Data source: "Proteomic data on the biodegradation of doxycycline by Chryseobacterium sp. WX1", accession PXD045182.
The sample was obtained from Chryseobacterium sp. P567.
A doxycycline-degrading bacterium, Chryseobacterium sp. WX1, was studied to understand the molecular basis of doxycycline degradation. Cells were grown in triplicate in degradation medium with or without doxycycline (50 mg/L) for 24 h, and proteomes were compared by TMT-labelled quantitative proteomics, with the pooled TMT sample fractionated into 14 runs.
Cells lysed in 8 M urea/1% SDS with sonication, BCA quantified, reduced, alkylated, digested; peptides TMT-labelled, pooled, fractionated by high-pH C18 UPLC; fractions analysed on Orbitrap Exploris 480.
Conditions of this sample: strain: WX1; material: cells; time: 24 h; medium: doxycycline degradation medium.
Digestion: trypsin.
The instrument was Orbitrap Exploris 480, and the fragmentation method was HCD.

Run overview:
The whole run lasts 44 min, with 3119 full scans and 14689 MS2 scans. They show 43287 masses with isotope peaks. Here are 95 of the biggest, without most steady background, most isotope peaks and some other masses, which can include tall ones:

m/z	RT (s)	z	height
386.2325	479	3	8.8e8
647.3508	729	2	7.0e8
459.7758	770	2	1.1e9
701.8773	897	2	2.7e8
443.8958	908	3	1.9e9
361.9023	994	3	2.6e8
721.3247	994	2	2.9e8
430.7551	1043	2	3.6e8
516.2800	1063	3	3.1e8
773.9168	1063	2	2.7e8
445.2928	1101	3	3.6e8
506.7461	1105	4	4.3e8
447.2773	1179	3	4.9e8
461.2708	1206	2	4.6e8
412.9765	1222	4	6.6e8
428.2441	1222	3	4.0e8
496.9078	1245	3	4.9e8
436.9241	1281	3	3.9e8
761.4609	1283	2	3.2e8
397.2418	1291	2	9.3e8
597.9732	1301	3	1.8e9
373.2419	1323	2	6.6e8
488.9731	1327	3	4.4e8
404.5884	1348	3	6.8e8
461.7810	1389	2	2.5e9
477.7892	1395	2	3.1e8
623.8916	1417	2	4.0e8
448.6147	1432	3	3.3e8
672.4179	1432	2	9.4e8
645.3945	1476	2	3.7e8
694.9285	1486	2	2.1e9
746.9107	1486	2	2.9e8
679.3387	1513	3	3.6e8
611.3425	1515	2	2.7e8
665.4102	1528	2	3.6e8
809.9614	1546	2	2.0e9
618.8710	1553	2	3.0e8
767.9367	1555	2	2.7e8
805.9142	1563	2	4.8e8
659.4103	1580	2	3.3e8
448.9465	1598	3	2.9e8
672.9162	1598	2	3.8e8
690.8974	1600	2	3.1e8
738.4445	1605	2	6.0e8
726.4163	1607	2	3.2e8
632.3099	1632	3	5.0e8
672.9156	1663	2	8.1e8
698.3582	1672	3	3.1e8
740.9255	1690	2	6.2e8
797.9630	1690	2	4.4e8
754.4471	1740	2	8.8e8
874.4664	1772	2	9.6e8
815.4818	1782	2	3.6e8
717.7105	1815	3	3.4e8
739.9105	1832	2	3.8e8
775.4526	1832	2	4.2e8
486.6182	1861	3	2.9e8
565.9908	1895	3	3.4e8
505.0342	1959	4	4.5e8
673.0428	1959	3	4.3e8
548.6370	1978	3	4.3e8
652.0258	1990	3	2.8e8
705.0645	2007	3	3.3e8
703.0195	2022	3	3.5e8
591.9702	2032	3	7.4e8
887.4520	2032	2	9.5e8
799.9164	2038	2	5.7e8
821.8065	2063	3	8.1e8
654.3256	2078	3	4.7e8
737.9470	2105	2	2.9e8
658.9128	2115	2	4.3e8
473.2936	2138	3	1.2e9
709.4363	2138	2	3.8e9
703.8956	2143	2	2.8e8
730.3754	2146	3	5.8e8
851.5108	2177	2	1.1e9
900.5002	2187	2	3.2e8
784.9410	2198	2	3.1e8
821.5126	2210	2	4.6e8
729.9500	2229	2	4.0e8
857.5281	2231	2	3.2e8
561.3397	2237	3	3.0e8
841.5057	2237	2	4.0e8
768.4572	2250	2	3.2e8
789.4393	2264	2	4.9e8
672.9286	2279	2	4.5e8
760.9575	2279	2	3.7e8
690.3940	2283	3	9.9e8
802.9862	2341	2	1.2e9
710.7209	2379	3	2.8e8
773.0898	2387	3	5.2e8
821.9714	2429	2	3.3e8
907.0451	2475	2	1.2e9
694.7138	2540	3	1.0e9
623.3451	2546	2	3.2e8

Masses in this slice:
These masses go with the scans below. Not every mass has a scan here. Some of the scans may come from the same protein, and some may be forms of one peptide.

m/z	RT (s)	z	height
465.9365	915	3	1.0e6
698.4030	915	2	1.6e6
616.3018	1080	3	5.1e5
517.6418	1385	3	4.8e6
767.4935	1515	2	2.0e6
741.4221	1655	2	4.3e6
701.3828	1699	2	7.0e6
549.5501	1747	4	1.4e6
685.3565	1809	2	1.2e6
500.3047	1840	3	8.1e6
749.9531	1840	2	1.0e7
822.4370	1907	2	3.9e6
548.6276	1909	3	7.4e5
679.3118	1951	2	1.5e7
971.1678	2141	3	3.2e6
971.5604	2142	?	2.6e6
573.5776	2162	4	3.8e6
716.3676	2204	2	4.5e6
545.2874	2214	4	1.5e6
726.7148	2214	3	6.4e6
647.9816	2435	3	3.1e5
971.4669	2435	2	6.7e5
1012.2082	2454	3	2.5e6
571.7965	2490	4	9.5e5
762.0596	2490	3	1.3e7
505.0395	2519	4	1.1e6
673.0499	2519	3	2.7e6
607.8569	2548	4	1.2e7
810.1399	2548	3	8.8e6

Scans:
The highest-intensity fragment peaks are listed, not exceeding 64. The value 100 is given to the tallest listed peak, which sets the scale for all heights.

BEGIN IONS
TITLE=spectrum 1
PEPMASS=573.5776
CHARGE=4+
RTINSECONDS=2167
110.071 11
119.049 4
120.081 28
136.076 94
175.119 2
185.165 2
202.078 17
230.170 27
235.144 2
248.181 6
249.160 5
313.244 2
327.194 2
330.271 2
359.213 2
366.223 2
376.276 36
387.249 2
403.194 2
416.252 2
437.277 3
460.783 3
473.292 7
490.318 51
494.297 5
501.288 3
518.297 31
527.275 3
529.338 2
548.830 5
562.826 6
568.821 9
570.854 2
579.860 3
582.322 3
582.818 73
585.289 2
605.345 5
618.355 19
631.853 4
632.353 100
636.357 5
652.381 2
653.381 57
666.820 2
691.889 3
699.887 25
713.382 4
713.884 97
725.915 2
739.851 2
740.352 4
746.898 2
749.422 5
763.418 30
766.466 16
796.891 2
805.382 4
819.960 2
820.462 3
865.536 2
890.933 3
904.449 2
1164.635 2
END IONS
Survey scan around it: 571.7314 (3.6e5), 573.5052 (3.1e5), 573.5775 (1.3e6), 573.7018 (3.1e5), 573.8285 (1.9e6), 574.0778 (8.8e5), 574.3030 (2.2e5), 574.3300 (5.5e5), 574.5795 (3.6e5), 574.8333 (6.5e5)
Marked peaks:
b7++ 632.353
b8++ 713.884
immonium Y 136.076
b6++ 582.818
y3+ 653.381
y2+ 490.318
y1+ 376.276
b5++ 518.297
b9++ 763.418
immonium F 120.081
intact tag 230.170
y4+ 766.466
y2-NH3+ 473.292
y3-NH3+ 636.357
b4++ 460.783
b10++ isotope 820.462
b3++ 387.249
b1+ 359.213
b6+ 1164.635
y3++ 327.194
y5+ 865.536
b10++ 819.960
Suggested sequence: [+229.1629]-EGK[+229.1629]FDEVYVIYNK[+229.1629] (almost certain, 99%)

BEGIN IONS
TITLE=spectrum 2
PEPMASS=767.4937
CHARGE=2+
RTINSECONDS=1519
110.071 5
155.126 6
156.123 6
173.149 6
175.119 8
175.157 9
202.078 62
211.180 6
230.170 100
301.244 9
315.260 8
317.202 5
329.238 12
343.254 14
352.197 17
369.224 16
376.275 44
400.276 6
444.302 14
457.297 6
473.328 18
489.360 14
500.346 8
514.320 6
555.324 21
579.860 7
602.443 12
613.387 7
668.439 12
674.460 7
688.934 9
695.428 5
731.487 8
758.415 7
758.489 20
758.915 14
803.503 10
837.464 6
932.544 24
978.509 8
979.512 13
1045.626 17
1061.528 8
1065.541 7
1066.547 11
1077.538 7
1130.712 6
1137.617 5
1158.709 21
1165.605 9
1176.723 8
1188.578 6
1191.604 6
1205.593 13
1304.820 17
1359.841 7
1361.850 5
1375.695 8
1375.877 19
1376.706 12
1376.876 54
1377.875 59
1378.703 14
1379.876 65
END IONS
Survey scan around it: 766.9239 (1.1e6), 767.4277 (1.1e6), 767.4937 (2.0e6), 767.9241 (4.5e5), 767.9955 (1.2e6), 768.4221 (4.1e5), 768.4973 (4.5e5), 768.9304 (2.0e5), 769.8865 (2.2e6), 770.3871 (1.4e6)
Marked peaks:
intact tag 230.170
y1+ 376.275
b4+ 932.544
b6+ 1158.709
parent-H2O++ 758.489
b5+ 1045.626
y2+ 489.360
y3+ 602.443
b3+ 803.503
y4+ 731.487
b6++ 579.860
b2+ 674.460
a6+ 1130.712
b1+ 317.202
Suggested sequence: [+229.1629]-SK[+229.1629]EELLK[+229.1629] (more likely than not, 75%) / [+229.1629]-SK[+229.1629]EELIK[+229.1629] (less likely, 10%) / something unlisted (less likely, 15%)
Mass alone cannot separate the I and L versions.
Probable second peptide in the scan: [+229.1629]-VQGVSYDSVPPR, charge 2, m/z 766.92; its peaks: y1+ 175.119, y3+ 369.224, b2+ 457.297, b3+ 514.320, y5+ 555.324, b4+ 613.387, b7+ 978.509, b8+ 1065.541

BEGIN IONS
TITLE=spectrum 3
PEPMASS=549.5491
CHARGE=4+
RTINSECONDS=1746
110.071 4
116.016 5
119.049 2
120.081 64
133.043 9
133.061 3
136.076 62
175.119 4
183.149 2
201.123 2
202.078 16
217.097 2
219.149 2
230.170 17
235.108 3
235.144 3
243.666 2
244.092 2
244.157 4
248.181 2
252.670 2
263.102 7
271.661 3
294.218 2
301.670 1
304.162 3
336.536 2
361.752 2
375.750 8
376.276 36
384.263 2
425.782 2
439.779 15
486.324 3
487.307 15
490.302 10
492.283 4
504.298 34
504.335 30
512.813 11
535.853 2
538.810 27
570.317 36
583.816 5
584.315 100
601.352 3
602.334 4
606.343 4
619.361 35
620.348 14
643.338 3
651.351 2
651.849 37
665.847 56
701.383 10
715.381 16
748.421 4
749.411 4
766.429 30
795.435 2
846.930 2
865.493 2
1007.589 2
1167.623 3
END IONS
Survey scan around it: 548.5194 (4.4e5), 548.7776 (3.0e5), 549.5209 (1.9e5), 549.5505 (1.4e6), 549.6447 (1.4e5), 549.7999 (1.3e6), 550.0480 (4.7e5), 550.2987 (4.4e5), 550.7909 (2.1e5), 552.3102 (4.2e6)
Marked peaks:
b5++ 584.315
immonium F 120.081
immonium Y 136.076
b6++ 665.847
y1+ 376.276
y3+ 619.361
b4++ 504.298
y2+ 504.335
y4+ 766.429
intact tag 230.170
b7++ 715.381
y2-NH3+ 487.307
b3++ 439.779
immonium C(cam) 133.043
b2++ 375.750
int(FD) 263.102
y2-NH3++ 244.157
y4-H2O+ 748.421
y3-NH3+ 602.334
int(FD-CO) 235.108
y2-H2O+ 486.324
y3-H2O+ 601.352
b5+ 1167.623
y2++ 252.670
b1++ 294.218
int(DQ) 244.092
b4+ 1007.589
y5+ 865.493
y3-NH3++ 301.670
Suggested sequence: [+229.1629]-K[+229.1629]YQEC[+57.0215]YVFDQK[+229.1629] (almost certain, 99%)

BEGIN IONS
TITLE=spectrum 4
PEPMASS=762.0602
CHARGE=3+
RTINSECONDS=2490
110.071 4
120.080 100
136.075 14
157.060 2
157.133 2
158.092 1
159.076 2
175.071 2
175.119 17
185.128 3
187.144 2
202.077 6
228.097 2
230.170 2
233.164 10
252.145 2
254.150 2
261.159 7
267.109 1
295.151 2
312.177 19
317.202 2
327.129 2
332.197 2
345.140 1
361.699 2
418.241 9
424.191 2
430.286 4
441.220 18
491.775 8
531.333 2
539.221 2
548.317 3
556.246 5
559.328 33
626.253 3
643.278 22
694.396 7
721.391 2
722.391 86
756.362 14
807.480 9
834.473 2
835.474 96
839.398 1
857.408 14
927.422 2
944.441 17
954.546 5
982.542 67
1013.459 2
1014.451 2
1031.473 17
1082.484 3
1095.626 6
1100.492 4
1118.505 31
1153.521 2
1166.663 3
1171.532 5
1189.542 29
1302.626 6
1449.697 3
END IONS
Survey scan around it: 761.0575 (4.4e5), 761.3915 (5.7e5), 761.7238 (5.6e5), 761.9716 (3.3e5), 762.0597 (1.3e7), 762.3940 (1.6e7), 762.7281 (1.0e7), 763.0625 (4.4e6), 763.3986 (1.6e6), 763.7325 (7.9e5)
Marked peaks:
immonium F 120.080
b5+ 835.474
b4+ 722.391
b6+ 982.542
b3+ 559.328
y10+ 1118.505
y11+ 1189.542
y5+ 643.278
y2+ 312.177
y3+ 441.220
y9+ 1031.473
y8+ 944.441
y1+ 175.119
immonium Y 136.075
y7+ 857.408
y6+ 756.362
int(IF-CO) 233.164
a5+ 807.480
a4+ 694.396
int(IF) 261.159
b7+ 1095.626
y12+ 1302.626
a6+ 954.546
y4+ 556.246
y11-H2O+ 1171.532
immonium H 110.071
y10-H2O+ 1100.492
b2+ 430.286
int(IA) 185.128
y13+ 1449.697
b8+ 1166.663
y5-NH3+ 626.253
y2-NH3+ 295.151
intact tag 230.170
b1+ 317.202
int(AS) 159.076
a3+ 531.333
int(IA-CO) 157.133
y9-NH3+ 1014.451
y9-H2O+ 1013.459
y4-NH3+ 539.221
y8-NH3+ 927.422
int(FIA) 332.197
int(SS) 175.071
int(SS-H2O) 157.060
y3-NH3+ 424.191
int(EH) 267.109
y1-NH3+ 158.092
y7-H2O+ 839.398
Suggested sequence: [+229.1629]-SLEYIFIASSSTISDEHR (almost certain, 99%)

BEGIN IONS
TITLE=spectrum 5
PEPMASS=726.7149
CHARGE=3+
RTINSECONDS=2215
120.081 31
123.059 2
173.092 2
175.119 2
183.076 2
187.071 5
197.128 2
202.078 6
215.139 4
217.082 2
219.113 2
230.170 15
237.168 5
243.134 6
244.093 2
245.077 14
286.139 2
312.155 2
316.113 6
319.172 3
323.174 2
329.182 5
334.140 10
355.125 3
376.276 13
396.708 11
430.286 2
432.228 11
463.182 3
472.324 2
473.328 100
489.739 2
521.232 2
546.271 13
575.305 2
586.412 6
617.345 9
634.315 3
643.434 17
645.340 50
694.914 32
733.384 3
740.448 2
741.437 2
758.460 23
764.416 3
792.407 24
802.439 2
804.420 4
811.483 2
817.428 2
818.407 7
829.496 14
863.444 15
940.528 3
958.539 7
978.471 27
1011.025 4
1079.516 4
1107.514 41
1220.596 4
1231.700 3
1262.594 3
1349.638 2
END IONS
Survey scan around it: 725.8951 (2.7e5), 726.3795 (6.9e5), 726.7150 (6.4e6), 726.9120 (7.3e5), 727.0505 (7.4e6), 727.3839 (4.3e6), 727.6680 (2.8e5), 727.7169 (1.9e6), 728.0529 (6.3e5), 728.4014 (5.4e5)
Marked peaks:
y2+ 473.328
b4+ 645.340
b8+ 1107.514
immonium F 120.081
b7+ 978.471
b5+ 792.407
y5+ 758.460
y4+ 643.434
intact tag 230.170
b6+ 863.444
int(DE) 245.077
y6+ 829.496
y1+ 376.276
b3+ 546.271
b2+ 432.228
int(FAD) 334.140
a4+ 617.345
y7+ 958.539
int(ADE) 316.113
y3+ 586.412
int(EI) 243.134
y2++ 237.168
int(AD) 187.071
b9+ 1220.596
int(EI-CO) 215.139
a8+ 1079.516
y7-H2O+ 940.528
int(FADE) 463.182
a5+ 764.416
b10+ 1349.638
int(DE-CO) 217.082
int(AN[+0.9840]G) 244.093
int(N[+0.9840]GI) 286.139
y5-NH3+ 741.437
int(FA) 219.113
Suggested sequence: [+229.1629]-SDNVFADEIEAN[+0.9840]GIPK[+229.1629] (almost certain, 99%)

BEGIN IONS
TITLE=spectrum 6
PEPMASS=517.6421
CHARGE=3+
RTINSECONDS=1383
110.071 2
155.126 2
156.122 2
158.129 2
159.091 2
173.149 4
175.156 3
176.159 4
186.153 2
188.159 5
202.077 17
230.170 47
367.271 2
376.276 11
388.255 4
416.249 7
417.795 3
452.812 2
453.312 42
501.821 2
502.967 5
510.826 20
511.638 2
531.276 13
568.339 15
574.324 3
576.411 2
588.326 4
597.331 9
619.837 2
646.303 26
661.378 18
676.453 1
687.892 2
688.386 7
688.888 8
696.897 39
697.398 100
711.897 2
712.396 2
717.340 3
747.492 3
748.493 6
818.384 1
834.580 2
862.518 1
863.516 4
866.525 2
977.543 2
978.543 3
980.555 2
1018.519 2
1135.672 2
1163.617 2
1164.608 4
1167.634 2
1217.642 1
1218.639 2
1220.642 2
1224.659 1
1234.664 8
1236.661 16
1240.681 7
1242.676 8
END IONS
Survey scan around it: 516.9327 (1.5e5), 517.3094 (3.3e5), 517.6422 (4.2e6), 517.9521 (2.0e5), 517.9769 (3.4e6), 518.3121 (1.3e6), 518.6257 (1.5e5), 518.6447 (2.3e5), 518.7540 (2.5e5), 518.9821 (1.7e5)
Marked peaks:
intact tag 230.170
y4++ 453.312
b3+ 646.303
y5++ 510.826
y6++ 568.339
b2+ 531.276
y1+ 376.276
b1+ 416.249
b6++ 588.326
a1+ 388.255
y3++ 417.795
b4+ 717.340
y2++ 367.271
parent-H2O+++ 511.638
immonium W 159.091
y5-H2O++ 501.821
y6+ 1135.672
y3+ 834.580
b5+ 818.384
Suggested sequence: [+229.1629]-WDDATK[+229.1629]K[+229.1629] (almost certain, 99%)

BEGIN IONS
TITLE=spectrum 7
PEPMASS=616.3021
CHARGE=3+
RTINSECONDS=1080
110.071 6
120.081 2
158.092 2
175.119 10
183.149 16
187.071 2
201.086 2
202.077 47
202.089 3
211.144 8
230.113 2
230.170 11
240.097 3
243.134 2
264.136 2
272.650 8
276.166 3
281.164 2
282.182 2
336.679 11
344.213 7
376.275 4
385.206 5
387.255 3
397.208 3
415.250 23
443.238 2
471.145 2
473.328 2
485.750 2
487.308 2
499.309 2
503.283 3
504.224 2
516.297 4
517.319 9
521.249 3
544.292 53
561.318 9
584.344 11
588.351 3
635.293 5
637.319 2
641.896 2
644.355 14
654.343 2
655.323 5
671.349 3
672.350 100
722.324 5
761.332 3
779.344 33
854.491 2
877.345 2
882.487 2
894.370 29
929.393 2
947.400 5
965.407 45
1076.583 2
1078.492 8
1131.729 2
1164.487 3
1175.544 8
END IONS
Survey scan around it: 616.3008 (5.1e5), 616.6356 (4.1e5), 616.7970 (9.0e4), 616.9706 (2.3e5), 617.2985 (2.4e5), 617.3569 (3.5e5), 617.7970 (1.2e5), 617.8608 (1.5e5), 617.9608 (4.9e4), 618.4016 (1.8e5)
Marked peaks:
b4+ 672.350
b3+ 544.292
y9+ 965.407
y7+ 779.344
y8+ 894.370
b2+ 415.250
int(PL-CO) 183.149
a4+ 644.355
intact tag 230.170
y1+ 175.119
int(PL) 211.144
y10+ 1078.492
y11+ 1175.544
b1+ 344.213
b4-NH3+ 655.323
y5+ 635.293
y9-H2O+ 947.400
y6+ 722.324
a3+ 516.297
y2+ 276.166
a2+ 387.255
y7-H2O+ 761.332
int(PLAD) 397.208
y4+ 521.249
y8-NH3+ 877.345
int(PLA) 282.182
y4-NH3+ 504.224
b6+ 882.487
b4-H2O+ 654.343
y1-NH3+ 158.092
a6+ 854.491
int(AD) 187.071
int(AE) 201.086
Suggested sequence: [+229.1629]-NAEQPLADGSNNMTR (almost certain, 99%)

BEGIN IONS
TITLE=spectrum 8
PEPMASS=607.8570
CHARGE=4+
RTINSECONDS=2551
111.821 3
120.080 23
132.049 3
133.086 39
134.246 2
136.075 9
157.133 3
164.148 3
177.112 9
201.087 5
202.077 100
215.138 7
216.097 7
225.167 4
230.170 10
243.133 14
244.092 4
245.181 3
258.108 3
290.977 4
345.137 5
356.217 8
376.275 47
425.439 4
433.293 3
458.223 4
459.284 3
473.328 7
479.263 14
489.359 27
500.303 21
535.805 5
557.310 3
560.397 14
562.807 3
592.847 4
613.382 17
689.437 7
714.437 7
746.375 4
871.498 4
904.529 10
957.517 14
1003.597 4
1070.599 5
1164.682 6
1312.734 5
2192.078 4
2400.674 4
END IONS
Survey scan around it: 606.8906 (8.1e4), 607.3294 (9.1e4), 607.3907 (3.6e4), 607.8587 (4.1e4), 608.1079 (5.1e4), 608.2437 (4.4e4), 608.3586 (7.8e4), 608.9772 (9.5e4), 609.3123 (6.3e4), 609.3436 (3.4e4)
Marked peaks:
y1+ 376.275
y2+ 489.359
b3+ 500.303
b4+ 613.382
b7+ 957.517
y3+ 560.397
intact tag 230.170
y7+ 904.529
int(EIL) 356.217
int(SGA) 216.097
y4+ 689.437
b5+ 714.437
int(TNE) 345.137
b8+ 1070.599
b10+ 1312.734
y8+ 1003.597
int(ITNE) 458.223
y2++ 245.181
int(GAE) 258.108
Suggested sequence: [+229.1629]-QAAITNEILEIVSGAEALK[+229.1629] (almost certain, 99%)

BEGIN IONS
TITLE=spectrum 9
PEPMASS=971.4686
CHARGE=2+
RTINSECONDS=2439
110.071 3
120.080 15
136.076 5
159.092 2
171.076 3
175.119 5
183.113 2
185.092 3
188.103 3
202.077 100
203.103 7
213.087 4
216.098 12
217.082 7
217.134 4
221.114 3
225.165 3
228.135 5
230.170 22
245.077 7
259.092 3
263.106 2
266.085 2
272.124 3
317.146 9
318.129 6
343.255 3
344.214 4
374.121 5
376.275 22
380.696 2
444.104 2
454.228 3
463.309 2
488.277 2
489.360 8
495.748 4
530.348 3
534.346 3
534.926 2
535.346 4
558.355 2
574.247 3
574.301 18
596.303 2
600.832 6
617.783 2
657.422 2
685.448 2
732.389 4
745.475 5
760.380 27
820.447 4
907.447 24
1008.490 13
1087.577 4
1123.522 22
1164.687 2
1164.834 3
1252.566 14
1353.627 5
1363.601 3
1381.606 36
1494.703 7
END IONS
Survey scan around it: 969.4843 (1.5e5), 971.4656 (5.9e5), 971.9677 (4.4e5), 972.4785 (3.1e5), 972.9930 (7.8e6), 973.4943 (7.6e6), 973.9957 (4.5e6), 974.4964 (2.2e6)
Marked peaks:
b9+ 1381.606
b4+ 760.380
b5+ 907.447
intact tag 230.170
b7+ 1123.522
b3+ 574.301
immonium F 120.080
b8+ 1252.566
b6+ 1008.490
int(NT) 216.098
y3-H2O+ 317.146
y2-H2O+ 203.103
int(TD) 217.082
int(DE) 245.077
y3-NH3+ 318.129
int(LN) 228.135
int(DEE) 374.121
a4+ 732.389
b1+ 344.214
int(EE) 259.092
int(NT-CO) 188.103
b9-H2O+ 1363.601
y2+ 221.114
immonium W 159.092
Suggested sequence: [+229.1629]-NTEWFTDEEILNTT (almost certain, 99%)

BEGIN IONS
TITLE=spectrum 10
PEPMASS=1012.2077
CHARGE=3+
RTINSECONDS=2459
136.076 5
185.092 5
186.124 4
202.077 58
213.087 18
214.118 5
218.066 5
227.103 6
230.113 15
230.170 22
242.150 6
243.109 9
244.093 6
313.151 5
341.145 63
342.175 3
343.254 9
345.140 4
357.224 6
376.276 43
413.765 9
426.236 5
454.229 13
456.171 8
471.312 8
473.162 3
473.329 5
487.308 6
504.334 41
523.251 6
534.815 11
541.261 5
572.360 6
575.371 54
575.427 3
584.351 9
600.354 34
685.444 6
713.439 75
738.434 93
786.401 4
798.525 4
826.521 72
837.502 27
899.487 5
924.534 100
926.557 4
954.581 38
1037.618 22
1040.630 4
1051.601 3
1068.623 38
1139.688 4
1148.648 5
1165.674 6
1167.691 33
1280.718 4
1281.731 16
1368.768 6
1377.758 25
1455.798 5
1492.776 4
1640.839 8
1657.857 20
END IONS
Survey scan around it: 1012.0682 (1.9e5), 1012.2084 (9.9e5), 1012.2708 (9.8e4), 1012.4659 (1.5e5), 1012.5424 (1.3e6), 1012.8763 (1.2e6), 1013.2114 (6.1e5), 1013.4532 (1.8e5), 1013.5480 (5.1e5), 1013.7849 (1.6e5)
Marked peaks:
y6+ 924.534
y4+ 738.434
b4+ 713.439
b5+ 826.521
int(PDQ) 341.145
y3+ 575.371
y1+ 376.276
y2+ 504.334
b7+ 1068.623
b6+ 954.581
b3+ 600.354
b8+ 1167.691
y5+ 837.502
y10+ 1377.758
intact tag 230.170
y7+ 1037.618
b13+ 1657.857
int(DP) 213.087
b9+ 1281.731
int(PDQI) 454.229
int(QN) 243.109
b1+ 343.254
b2+ 471.312
b13-NH3+ 1640.839
int(DPDQ) 456.171
a4+ 685.444
int(DQ) 244.093
y2-NH3+ 487.308
b10+ 1368.768
int(IQ) 242.150
y8+ 1165.674
a3+ 572.360
b11+ 1455.798
int(DP-CO) 185.092
int(PDQIS) 541.261
y8-NH3+ 1148.648
int(NV) 214.118
immonium Y 136.076
a5+ 798.525
y11+ 1492.776
int(NV-CO) 186.124
a7+ 1040.630
int(QNV) 342.175
b7-NH3+ 1051.601
Suggested sequence: [+229.1629]-LQELIQNVNSSSDPDQISVYAQK[+229.1629] (almost certain, 99%)

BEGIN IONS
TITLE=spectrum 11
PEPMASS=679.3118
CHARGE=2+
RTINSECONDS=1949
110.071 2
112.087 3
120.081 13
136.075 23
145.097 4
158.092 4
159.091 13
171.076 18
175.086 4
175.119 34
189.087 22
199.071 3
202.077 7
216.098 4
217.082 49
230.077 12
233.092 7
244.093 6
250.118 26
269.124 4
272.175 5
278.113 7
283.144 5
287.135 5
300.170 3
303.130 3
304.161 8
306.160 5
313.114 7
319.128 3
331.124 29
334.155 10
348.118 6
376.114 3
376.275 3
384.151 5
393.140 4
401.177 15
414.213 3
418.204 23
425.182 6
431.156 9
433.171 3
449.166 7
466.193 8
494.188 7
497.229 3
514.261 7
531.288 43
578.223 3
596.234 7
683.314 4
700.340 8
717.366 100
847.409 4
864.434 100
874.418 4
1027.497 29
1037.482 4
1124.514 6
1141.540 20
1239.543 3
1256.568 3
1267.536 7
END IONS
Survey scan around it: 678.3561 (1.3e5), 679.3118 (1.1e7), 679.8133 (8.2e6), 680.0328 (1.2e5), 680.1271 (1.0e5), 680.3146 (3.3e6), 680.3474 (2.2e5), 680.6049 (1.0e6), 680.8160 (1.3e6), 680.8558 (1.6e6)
Marked peaks:
y5+ 717.366
y6+ 864.434
b2+ 217.082
y4+ 531.288
y1+ 175.119
y7+ 1027.497
b3+ 331.124
int(NY-CO) 250.118
y3+ 418.204
immonium Y 136.075
a2+ 189.087
y8+ 1141.540
y3-NH3+ 401.177
immonium W 159.091
immonium F 120.081
int(DN) 230.077
int(FW) 334.155
y2+ 304.161
a4+ 466.193
y5-NH3+ 700.340
b4+ 494.188
int(NY) 278.113
b3-H2O+ 313.114
y8-NH3+ 1124.514
int(NYF) 425.182
int(NE) 244.093
y2-NH3+ 287.135
int(FW-CO) 306.160
int(WL-CO) 272.175
int(DNY) 393.140
int(NE-CO) 216.098
y6-NH3+ 847.409
y1-NH3+ 158.092
int(WL) 300.170
y9+ 1256.568
a3+ 303.130
y9-NH3+ 1239.543
b2-H2O+ 199.071
int(WLN) 414.213
immonium R-NH3 112.087
Suggested sequence: TDNYFWLNER (almost certain, 99%)

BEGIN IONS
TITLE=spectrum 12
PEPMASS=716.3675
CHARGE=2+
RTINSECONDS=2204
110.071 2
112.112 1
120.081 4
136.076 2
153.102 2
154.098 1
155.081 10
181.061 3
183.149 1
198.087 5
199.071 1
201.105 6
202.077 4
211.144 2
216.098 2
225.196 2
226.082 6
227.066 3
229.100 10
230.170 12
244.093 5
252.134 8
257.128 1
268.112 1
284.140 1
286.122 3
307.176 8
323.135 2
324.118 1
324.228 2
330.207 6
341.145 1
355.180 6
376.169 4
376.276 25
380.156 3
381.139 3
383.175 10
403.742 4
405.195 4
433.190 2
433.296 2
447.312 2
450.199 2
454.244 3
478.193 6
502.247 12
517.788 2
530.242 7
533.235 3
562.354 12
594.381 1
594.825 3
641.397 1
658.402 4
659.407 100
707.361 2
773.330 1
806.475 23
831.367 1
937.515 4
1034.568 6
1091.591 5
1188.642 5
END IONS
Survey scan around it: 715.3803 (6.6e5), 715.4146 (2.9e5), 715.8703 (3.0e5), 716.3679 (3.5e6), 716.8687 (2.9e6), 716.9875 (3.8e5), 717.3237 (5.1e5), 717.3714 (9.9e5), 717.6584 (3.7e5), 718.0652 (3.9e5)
Marked peaks:
y3+ 659.407
y1+ 376.276
y4+ 806.475
y2+ 562.354
intact tag 230.170
int(PM) 229.100
int(PGPM) 383.175
int(PG) 155.081
int(PGP) 252.134
int(PGPMF) 530.242
y6+ 1034.568
b2-H2O+ 226.082
int(PM-CO) 201.105
b5-NH3+ 478.193
y7+ 1091.591
b2+ 244.093
y8+ 1188.642
int(PMF) 376.169
y5+ 937.515
immonium F 120.081
y8++ 594.825
int(GPM) 286.122
b4-NH3+ 381.139
b4-H2O+ 380.156
b2-NH3+ 227.066
a2+ 216.098
y6++ 517.788
int(GPMF) 433.190
b3-H2O+ 323.135
parent-H2O++ 707.361
b3+ 341.145
b7+ 773.330
y3-H2O+ 641.397
b3-NH3+ 324.118
int(PW) 284.140
Suggested sequence: QDPGPMFPWK[+229.1629] (almost certain, 99%)

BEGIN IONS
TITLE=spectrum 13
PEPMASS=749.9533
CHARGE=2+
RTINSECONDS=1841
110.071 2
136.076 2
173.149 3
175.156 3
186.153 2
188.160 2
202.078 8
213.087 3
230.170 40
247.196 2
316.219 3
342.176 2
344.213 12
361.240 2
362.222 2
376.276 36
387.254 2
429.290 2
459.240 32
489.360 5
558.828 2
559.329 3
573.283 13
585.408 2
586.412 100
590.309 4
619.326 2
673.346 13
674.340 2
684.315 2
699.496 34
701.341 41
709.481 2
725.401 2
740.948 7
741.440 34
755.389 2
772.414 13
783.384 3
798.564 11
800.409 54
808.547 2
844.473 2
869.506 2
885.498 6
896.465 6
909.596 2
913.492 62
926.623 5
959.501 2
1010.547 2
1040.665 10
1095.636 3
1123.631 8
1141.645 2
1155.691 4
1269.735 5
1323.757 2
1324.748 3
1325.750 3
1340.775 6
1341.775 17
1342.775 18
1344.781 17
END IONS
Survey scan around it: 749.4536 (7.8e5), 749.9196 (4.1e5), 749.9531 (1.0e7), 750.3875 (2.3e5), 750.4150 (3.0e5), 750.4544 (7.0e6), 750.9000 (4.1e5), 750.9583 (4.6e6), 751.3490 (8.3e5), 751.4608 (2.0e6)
Marked peaks:
y3+ 586.412
b6+ 913.492
b5+ 800.409
b4+ 701.341
intact tag 230.170
y1+ 376.276
y4+ 699.496
parent-NH3++ 741.440
b2+ 459.240
a5+ 772.414
b3+ 573.283
a4+ 673.346
b1+ 344.213
y5+ 798.564
y7+ 1040.665
b8+ 1123.631
parent-H2O++ 740.948
a6+ 885.498
b6-NH3+ 896.465
y2+ 489.360
y6+ 926.623
y8+ 1155.691
b5-NH3+ 783.384
a1+ 316.219
a8+ 1095.636
b7+ 1010.547
y6-NH3+ 909.596
int(NQV) 342.176
b4-NH3+ 684.315
Suggested sequence: [+229.1629]-NDNQVLPLK[+229.1629] (almost certain, 99%)

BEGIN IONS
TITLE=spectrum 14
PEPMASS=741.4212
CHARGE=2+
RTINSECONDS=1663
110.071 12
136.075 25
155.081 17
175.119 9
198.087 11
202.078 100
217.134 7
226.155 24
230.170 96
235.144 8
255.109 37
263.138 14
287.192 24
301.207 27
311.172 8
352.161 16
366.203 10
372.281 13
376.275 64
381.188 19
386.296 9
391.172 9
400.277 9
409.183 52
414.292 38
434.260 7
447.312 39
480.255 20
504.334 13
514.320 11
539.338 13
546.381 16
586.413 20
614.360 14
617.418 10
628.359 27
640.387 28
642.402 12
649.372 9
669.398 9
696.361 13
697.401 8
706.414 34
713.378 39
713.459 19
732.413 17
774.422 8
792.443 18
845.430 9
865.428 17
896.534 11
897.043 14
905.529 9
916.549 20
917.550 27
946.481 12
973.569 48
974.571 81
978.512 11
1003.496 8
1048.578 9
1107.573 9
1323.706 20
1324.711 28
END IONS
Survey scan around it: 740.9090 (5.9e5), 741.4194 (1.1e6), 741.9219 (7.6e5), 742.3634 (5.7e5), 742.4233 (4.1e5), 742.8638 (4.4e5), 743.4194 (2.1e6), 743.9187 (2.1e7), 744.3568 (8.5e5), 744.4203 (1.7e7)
Marked peaks:
intact tag 230.170
y1+ 376.275
b1+ 287.192
parent-H2O++ 732.413
b6+ 865.428
y2+ 504.334
b7+ 978.512
y3+ 617.418
y7+ 1048.578
b2+ 434.260
Suggested sequence: [+229.1629]-GFSTNELQK[+229.1629] (more likely than not, 70%) / something unlisted (less likely, 30%)

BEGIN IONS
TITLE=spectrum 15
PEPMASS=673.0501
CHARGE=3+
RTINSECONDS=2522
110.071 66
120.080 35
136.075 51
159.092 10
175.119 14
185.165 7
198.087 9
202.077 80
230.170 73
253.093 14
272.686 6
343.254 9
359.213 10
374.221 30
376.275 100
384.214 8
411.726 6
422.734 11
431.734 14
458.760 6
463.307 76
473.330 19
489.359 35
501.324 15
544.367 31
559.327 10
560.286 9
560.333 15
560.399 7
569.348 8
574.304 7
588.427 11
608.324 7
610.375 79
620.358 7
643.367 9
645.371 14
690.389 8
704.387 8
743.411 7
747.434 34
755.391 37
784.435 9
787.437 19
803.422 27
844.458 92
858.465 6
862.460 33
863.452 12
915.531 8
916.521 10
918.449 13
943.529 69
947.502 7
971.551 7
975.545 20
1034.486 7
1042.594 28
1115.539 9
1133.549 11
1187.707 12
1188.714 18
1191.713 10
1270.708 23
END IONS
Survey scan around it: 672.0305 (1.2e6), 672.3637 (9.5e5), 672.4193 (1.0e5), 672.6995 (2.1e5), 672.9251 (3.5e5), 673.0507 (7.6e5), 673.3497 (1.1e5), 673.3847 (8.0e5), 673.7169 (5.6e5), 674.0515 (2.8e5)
Marked peaks:
y1+ 376.275
b6+ 844.458
y3+ 610.375
y2+ 463.307
intact tag 230.170
b7+ 943.529
immonium H 110.071
immonium F 120.080
y4+ 747.434
y5+ 862.460
y4++ 374.221
b8+ 1042.594
b10+ 1270.708
y6+ 975.545
b5+ 787.437
int(DH) 253.093
y5++ 431.734
b1+ 359.213
b3+ 559.327
b11++ 704.387
a7+ 915.531
Suggested sequence: [+229.1629]-ELSDLGVVIDHFSK[+229.1629] (almost certain, 99%)

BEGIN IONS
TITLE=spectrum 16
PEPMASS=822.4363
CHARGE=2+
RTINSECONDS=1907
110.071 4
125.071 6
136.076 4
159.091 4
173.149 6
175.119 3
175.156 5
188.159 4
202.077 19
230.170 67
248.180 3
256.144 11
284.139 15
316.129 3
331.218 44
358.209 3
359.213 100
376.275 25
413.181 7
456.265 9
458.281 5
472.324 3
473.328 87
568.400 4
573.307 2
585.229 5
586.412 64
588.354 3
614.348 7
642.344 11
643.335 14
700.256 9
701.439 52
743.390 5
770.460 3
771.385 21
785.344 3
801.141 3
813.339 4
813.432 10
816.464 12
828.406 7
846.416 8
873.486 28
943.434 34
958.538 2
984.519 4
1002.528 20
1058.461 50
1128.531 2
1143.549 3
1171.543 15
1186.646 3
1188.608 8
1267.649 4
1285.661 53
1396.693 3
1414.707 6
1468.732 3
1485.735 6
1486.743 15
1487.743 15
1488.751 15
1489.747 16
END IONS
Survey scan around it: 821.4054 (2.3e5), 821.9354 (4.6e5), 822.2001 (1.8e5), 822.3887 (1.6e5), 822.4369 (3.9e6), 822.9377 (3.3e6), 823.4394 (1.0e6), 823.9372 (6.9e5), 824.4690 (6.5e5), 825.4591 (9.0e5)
Marked peaks:
b1+ 359.213
y2+ 473.328
intact tag 230.170
y3+ 586.412
y9+ 1285.661
y4+ 701.439
b7+ 1058.461
a1+ 331.218
b6+ 943.434
y6+ 873.486
y1+ 376.275
b4+ 771.385
y7+ 1002.528
int(PW) 284.139
b8+ 1171.543
y9++ 643.335
y5+ 816.464
int(PW-CO) 256.144
b3+ 642.344
parent-H2O++ 813.432
b2+ 456.265
int(PWEGN[+0.9840]D) 700.256
y8+ 1188.608
int(PWE) 413.181
b5+ 828.406
a3+ 614.348
a4+ 743.390
int(PWEGN[+0.9840]) 585.229
immonium W 159.091
y7-H2O+ 984.519
y3-H2O+ 568.400
y9-H2O+ 1267.649
a8+ 1143.549
int(WE) 316.129
Suggested sequence: [+229.1629]-EPWEGN[+0.9840]DLPK[+229.1629] (almost certain, 99%)

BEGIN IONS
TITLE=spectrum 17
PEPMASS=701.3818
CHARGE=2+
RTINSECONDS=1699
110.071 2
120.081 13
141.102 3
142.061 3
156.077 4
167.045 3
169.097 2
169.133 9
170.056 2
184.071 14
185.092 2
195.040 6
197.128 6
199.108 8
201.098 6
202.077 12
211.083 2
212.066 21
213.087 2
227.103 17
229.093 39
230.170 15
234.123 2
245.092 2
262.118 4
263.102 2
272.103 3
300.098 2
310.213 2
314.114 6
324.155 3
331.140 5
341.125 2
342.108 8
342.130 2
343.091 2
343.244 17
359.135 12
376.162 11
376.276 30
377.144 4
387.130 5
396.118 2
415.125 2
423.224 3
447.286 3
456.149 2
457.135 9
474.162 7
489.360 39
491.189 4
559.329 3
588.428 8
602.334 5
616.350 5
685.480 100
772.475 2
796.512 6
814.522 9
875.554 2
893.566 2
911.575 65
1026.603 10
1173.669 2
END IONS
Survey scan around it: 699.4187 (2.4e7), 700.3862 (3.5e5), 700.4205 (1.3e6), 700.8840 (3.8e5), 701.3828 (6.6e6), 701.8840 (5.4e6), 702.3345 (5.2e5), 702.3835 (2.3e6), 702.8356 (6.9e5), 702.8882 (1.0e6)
Marked peaks:
y4+ 685.480
y6+ 911.575
b2+ 229.093
y2+ 489.360
y1+ 376.276
b2-NH3+ 212.066
int(PE) 227.103
intact tag 230.170
immonium F 120.081
b3-NH3+ 359.135
b3+ 376.162
y7+ 1026.603
int(PV-CO) 169.133
y5+ 814.522
y3+ 588.428
int(PE-CO) 199.108
b4-NH3+ 474.162
y5-H2O+ 796.512
a2+ 201.098
int(PV) 197.128
int(NF) 262.118
b4+ 491.189
int(NFD) 377.144
int(PEPV) 423.224
y6-H2O++ 447.286
int(PEP) 324.155
int(FD) 263.102
y8+ 1173.669
int(DPE) 342.130
int(DP-CO) 185.092
int(NF-CO) 234.123
int(DP) 213.087
y6-H2O+ 893.566
int(PVL) 310.213
b2-H2O+ 211.083
Suggested sequence: NNFDPEPVLK[+229.1629] (almost certain, 99%)

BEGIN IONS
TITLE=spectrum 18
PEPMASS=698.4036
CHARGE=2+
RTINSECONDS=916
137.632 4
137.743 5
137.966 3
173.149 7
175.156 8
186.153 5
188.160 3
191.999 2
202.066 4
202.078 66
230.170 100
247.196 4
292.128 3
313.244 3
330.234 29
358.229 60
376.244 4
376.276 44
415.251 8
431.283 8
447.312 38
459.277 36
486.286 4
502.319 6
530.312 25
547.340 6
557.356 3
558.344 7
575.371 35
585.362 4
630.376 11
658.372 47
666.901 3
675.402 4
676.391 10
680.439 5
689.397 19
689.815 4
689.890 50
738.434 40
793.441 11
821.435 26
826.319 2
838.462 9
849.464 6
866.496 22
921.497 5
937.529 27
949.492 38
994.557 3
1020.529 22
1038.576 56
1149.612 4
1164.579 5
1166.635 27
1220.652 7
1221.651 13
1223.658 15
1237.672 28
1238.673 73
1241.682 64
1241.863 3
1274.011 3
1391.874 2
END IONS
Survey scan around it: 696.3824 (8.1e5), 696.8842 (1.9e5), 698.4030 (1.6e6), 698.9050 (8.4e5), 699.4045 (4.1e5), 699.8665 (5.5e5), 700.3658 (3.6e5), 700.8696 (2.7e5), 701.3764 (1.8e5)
Marked peaks:
intact tag 230.170
b1+ 358.229
y7+ 1038.576
parent-NH3++ 689.890
b4+ 658.372
y1+ 376.276
y4+ 738.434
b6+ 949.492
y2+ 447.312
b2+ 459.277
y3+ 575.371
a1+ 330.234
y6+ 937.529
b5+ 821.435
b3+ 530.312
b7+ 1020.529
y5+ 866.496
parent-H2O++ 689.397
a4+ 630.376
a5+ 793.441
a2+ 431.283
y3-NH3+ 558.344
y5-NH3+ 849.464
a3+ 502.319
a6+ 921.497
int(QY) 292.128
Suggested sequence: [+229.1629]-QTAQYQAK[+229.1629] (almost certain, 99%)

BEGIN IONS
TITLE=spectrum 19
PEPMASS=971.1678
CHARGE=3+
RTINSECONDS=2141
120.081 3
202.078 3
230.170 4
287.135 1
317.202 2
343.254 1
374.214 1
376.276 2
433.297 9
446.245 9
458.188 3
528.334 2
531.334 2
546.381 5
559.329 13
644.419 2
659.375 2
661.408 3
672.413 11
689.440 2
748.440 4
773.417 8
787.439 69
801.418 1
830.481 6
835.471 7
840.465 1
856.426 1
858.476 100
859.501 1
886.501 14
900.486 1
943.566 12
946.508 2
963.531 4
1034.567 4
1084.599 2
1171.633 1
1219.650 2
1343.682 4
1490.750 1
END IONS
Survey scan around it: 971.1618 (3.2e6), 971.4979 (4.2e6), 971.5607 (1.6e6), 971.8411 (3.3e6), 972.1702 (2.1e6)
Marked peaks:
b6+ 886.501
y2+ 433.297
b5+ 773.417
y6+ 835.471
y3+ 546.381
intact tag 230.170
y8+ 1034.567
y5+ 748.440
y7+ 963.531
b11+ 1343.682
int(PTSGD) 458.188
immonium F 120.081
y4+ 661.408
y1+ 376.276
y10+ 1219.650
b8+ 1084.599
b3+ 528.334
y7-NH3+ 946.508
b4+ 659.375
b12+ 1490.750
b9+ 1171.633
int(TGQ) 287.135
b1+ 343.254
Suggested sequence: [+229.1629]-IGQMNLPTSGDFTTGQAQSSDIGK[+229.1629] (almost certain, 99%)

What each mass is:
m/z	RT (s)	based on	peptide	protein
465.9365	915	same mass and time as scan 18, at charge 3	[+229.1629]-QTAQYQAK[+229.1629]	bglX
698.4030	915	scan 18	[+229.1629]-QTAQYQAK[+229.1629]	bglX
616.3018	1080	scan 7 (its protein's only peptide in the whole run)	[+229.1629]-NAEQPLADGSNNMTR	RHS repeat-associated core domain-containing protein (A0A411DLI6) (rests on one peptide)
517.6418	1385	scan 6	[+229.1629]-WDDATK[+229.1629]K[+229.1629]	N-acetylmuramoyl-L-alanine amidase (A0A0N0ZW36)
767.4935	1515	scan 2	[+229.1629]-SK[+229.1629]EELLK[+229.1629] (I or L uncertain)	bglX
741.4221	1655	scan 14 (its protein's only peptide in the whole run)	[+229.1629]-GFSTNELQK[+229.1629] (uncertain)	IS1595-like element ISBbi1 family transposase (A0A411DI73), if the peptide is right (rests on one peptide)
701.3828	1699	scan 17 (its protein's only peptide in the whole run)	NNFDPEPVLK[+229.1629]	Response regulator transcription factor (A0A411DJ61) (rests on one peptide)
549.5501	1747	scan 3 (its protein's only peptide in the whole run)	[+229.1629]-K[+229.1629]YQEC[+57.0215]YVFDQK[+229.1629]	Adenosine kinase (A0A411DMC6) (rests on one peptide)
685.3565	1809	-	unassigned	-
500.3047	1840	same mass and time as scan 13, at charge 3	[+229.1629]-NDNQVLPLK[+229.1629]	bglX
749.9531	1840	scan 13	[+229.1629]-NDNQVLPLK[+229.1629]	bglX
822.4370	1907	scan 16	[+229.1629]-EPWEGN[+0.9840]DLPK[+229.1629]	Alpha/beta fold hydrolase (A0A411DQ61)
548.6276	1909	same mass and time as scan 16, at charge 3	[+229.1629]-EPWEGN[+0.9840]DLPK[+229.1629]	Alpha/beta fold hydrolase (A0A411DQ61)
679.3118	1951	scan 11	TDNYFWLNER	Proline-specific endopeptidase (A0A411DRD6)
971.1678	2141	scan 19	[+229.1629]-IGQMNLPTSGDFTTGQAQSSDIGK[+229.1629]	bglX
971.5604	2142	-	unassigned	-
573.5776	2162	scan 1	[+229.1629]-EGK[+229.1629]FDEVYVIYNK[+229.1629]	atpG
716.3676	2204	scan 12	QDPGPMFPWK[+229.1629]	N-acetylmuramoyl-L-alanine amidase (A0A0N0ZW36)
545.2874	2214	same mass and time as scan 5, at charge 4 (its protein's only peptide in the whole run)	[+229.1629]-SDNVFADEIEAN[+0.9840]GIPK[+229.1629]	Alkaline phosphatase family protein (A0A411DU18) (rests on one peptide)
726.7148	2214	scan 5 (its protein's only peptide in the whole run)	[+229.1629]-SDNVFADEIEAN[+0.9840]GIPK[+229.1629]	Alkaline phosphatase family protein (A0A411DU18) (rests on one peptide)
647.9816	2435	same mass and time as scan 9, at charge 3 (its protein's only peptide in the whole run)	[+229.1629]-NTEWFTDEEILNTT	DUF72 domain-containing protein (A0AAD1DVR9) (rests on one peptide)
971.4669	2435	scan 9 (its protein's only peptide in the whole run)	[+229.1629]-NTEWFTDEEILNTT	DUF72 domain-containing protein (A0AAD1DVR9) (rests on one peptide)
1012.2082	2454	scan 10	[+229.1629]-LQELIQNVNSSSDPDQISVYAQK[+229.1629]	atpG
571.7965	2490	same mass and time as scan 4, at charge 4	[+229.1629]-SLEYIFIASSSTISDEHR	Proline-specific endopeptidase (A0A411DRD6)
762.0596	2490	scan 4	[+229.1629]-SLEYIFIASSSTISDEHR	Proline-specific endopeptidase (A0A411DRD6)
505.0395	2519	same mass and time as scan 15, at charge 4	[+229.1629]-ELSDLGVVIDHFSK[+229.1629]	Alpha/beta fold hydrolase (A0A411DQ61)
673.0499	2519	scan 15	[+229.1629]-ELSDLGVVIDHFSK[+229.1629]	Alpha/beta fold hydrolase (A0A411DQ61)
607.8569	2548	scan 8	[+229.1629]-QAAITNEILEIVSGAEALK[+229.1629]	atpG
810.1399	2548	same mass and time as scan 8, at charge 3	[+229.1629]-QAAITNEILEIVSGAEALK[+229.1629]	atpG

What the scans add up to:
- Scans 1, 8 and 10: 3 peptides of ATP synthase gamma chain (atpG, A0A411DIA2, Chryseobacterium indologenes). These scans cover residues 49-71, 160-172 and 267-285 of its 287 residues.
- Scans 2, 13, 18 and 19: 4 peptides of Periplasmic beta-glucosidase (bglX, A0A411DIK0, Chryseobacterium indologenes). These scans cover residues 30-37, 55-78, 404-412 and 491-497 of its 775 residues.
- Scans 4 and 11: 2 peptides of Proline-specific endopeptidase (EU348_17750, A0A411DRD6, Chryseobacterium indologenes). These scans cover residues 21-30 and 229-246 of its 680 residues.
- Scans 6 and 12: 2 peptides of N-acetylmuramoyl-L-alanine amidase (AOB46_20050, A0A0N0ZW36, Chryseobacterium indologenes). These scans cover residues 232-241 and 299-305 of its 341 residues.
- Scans 15 and 16: 2 peptides of Alpha/beta fold hydrolase (EU348_15485, A0A411DQ61, Chryseobacterium indologenes). These scans cover residues 96-109 and 253-262 of its 280 residues.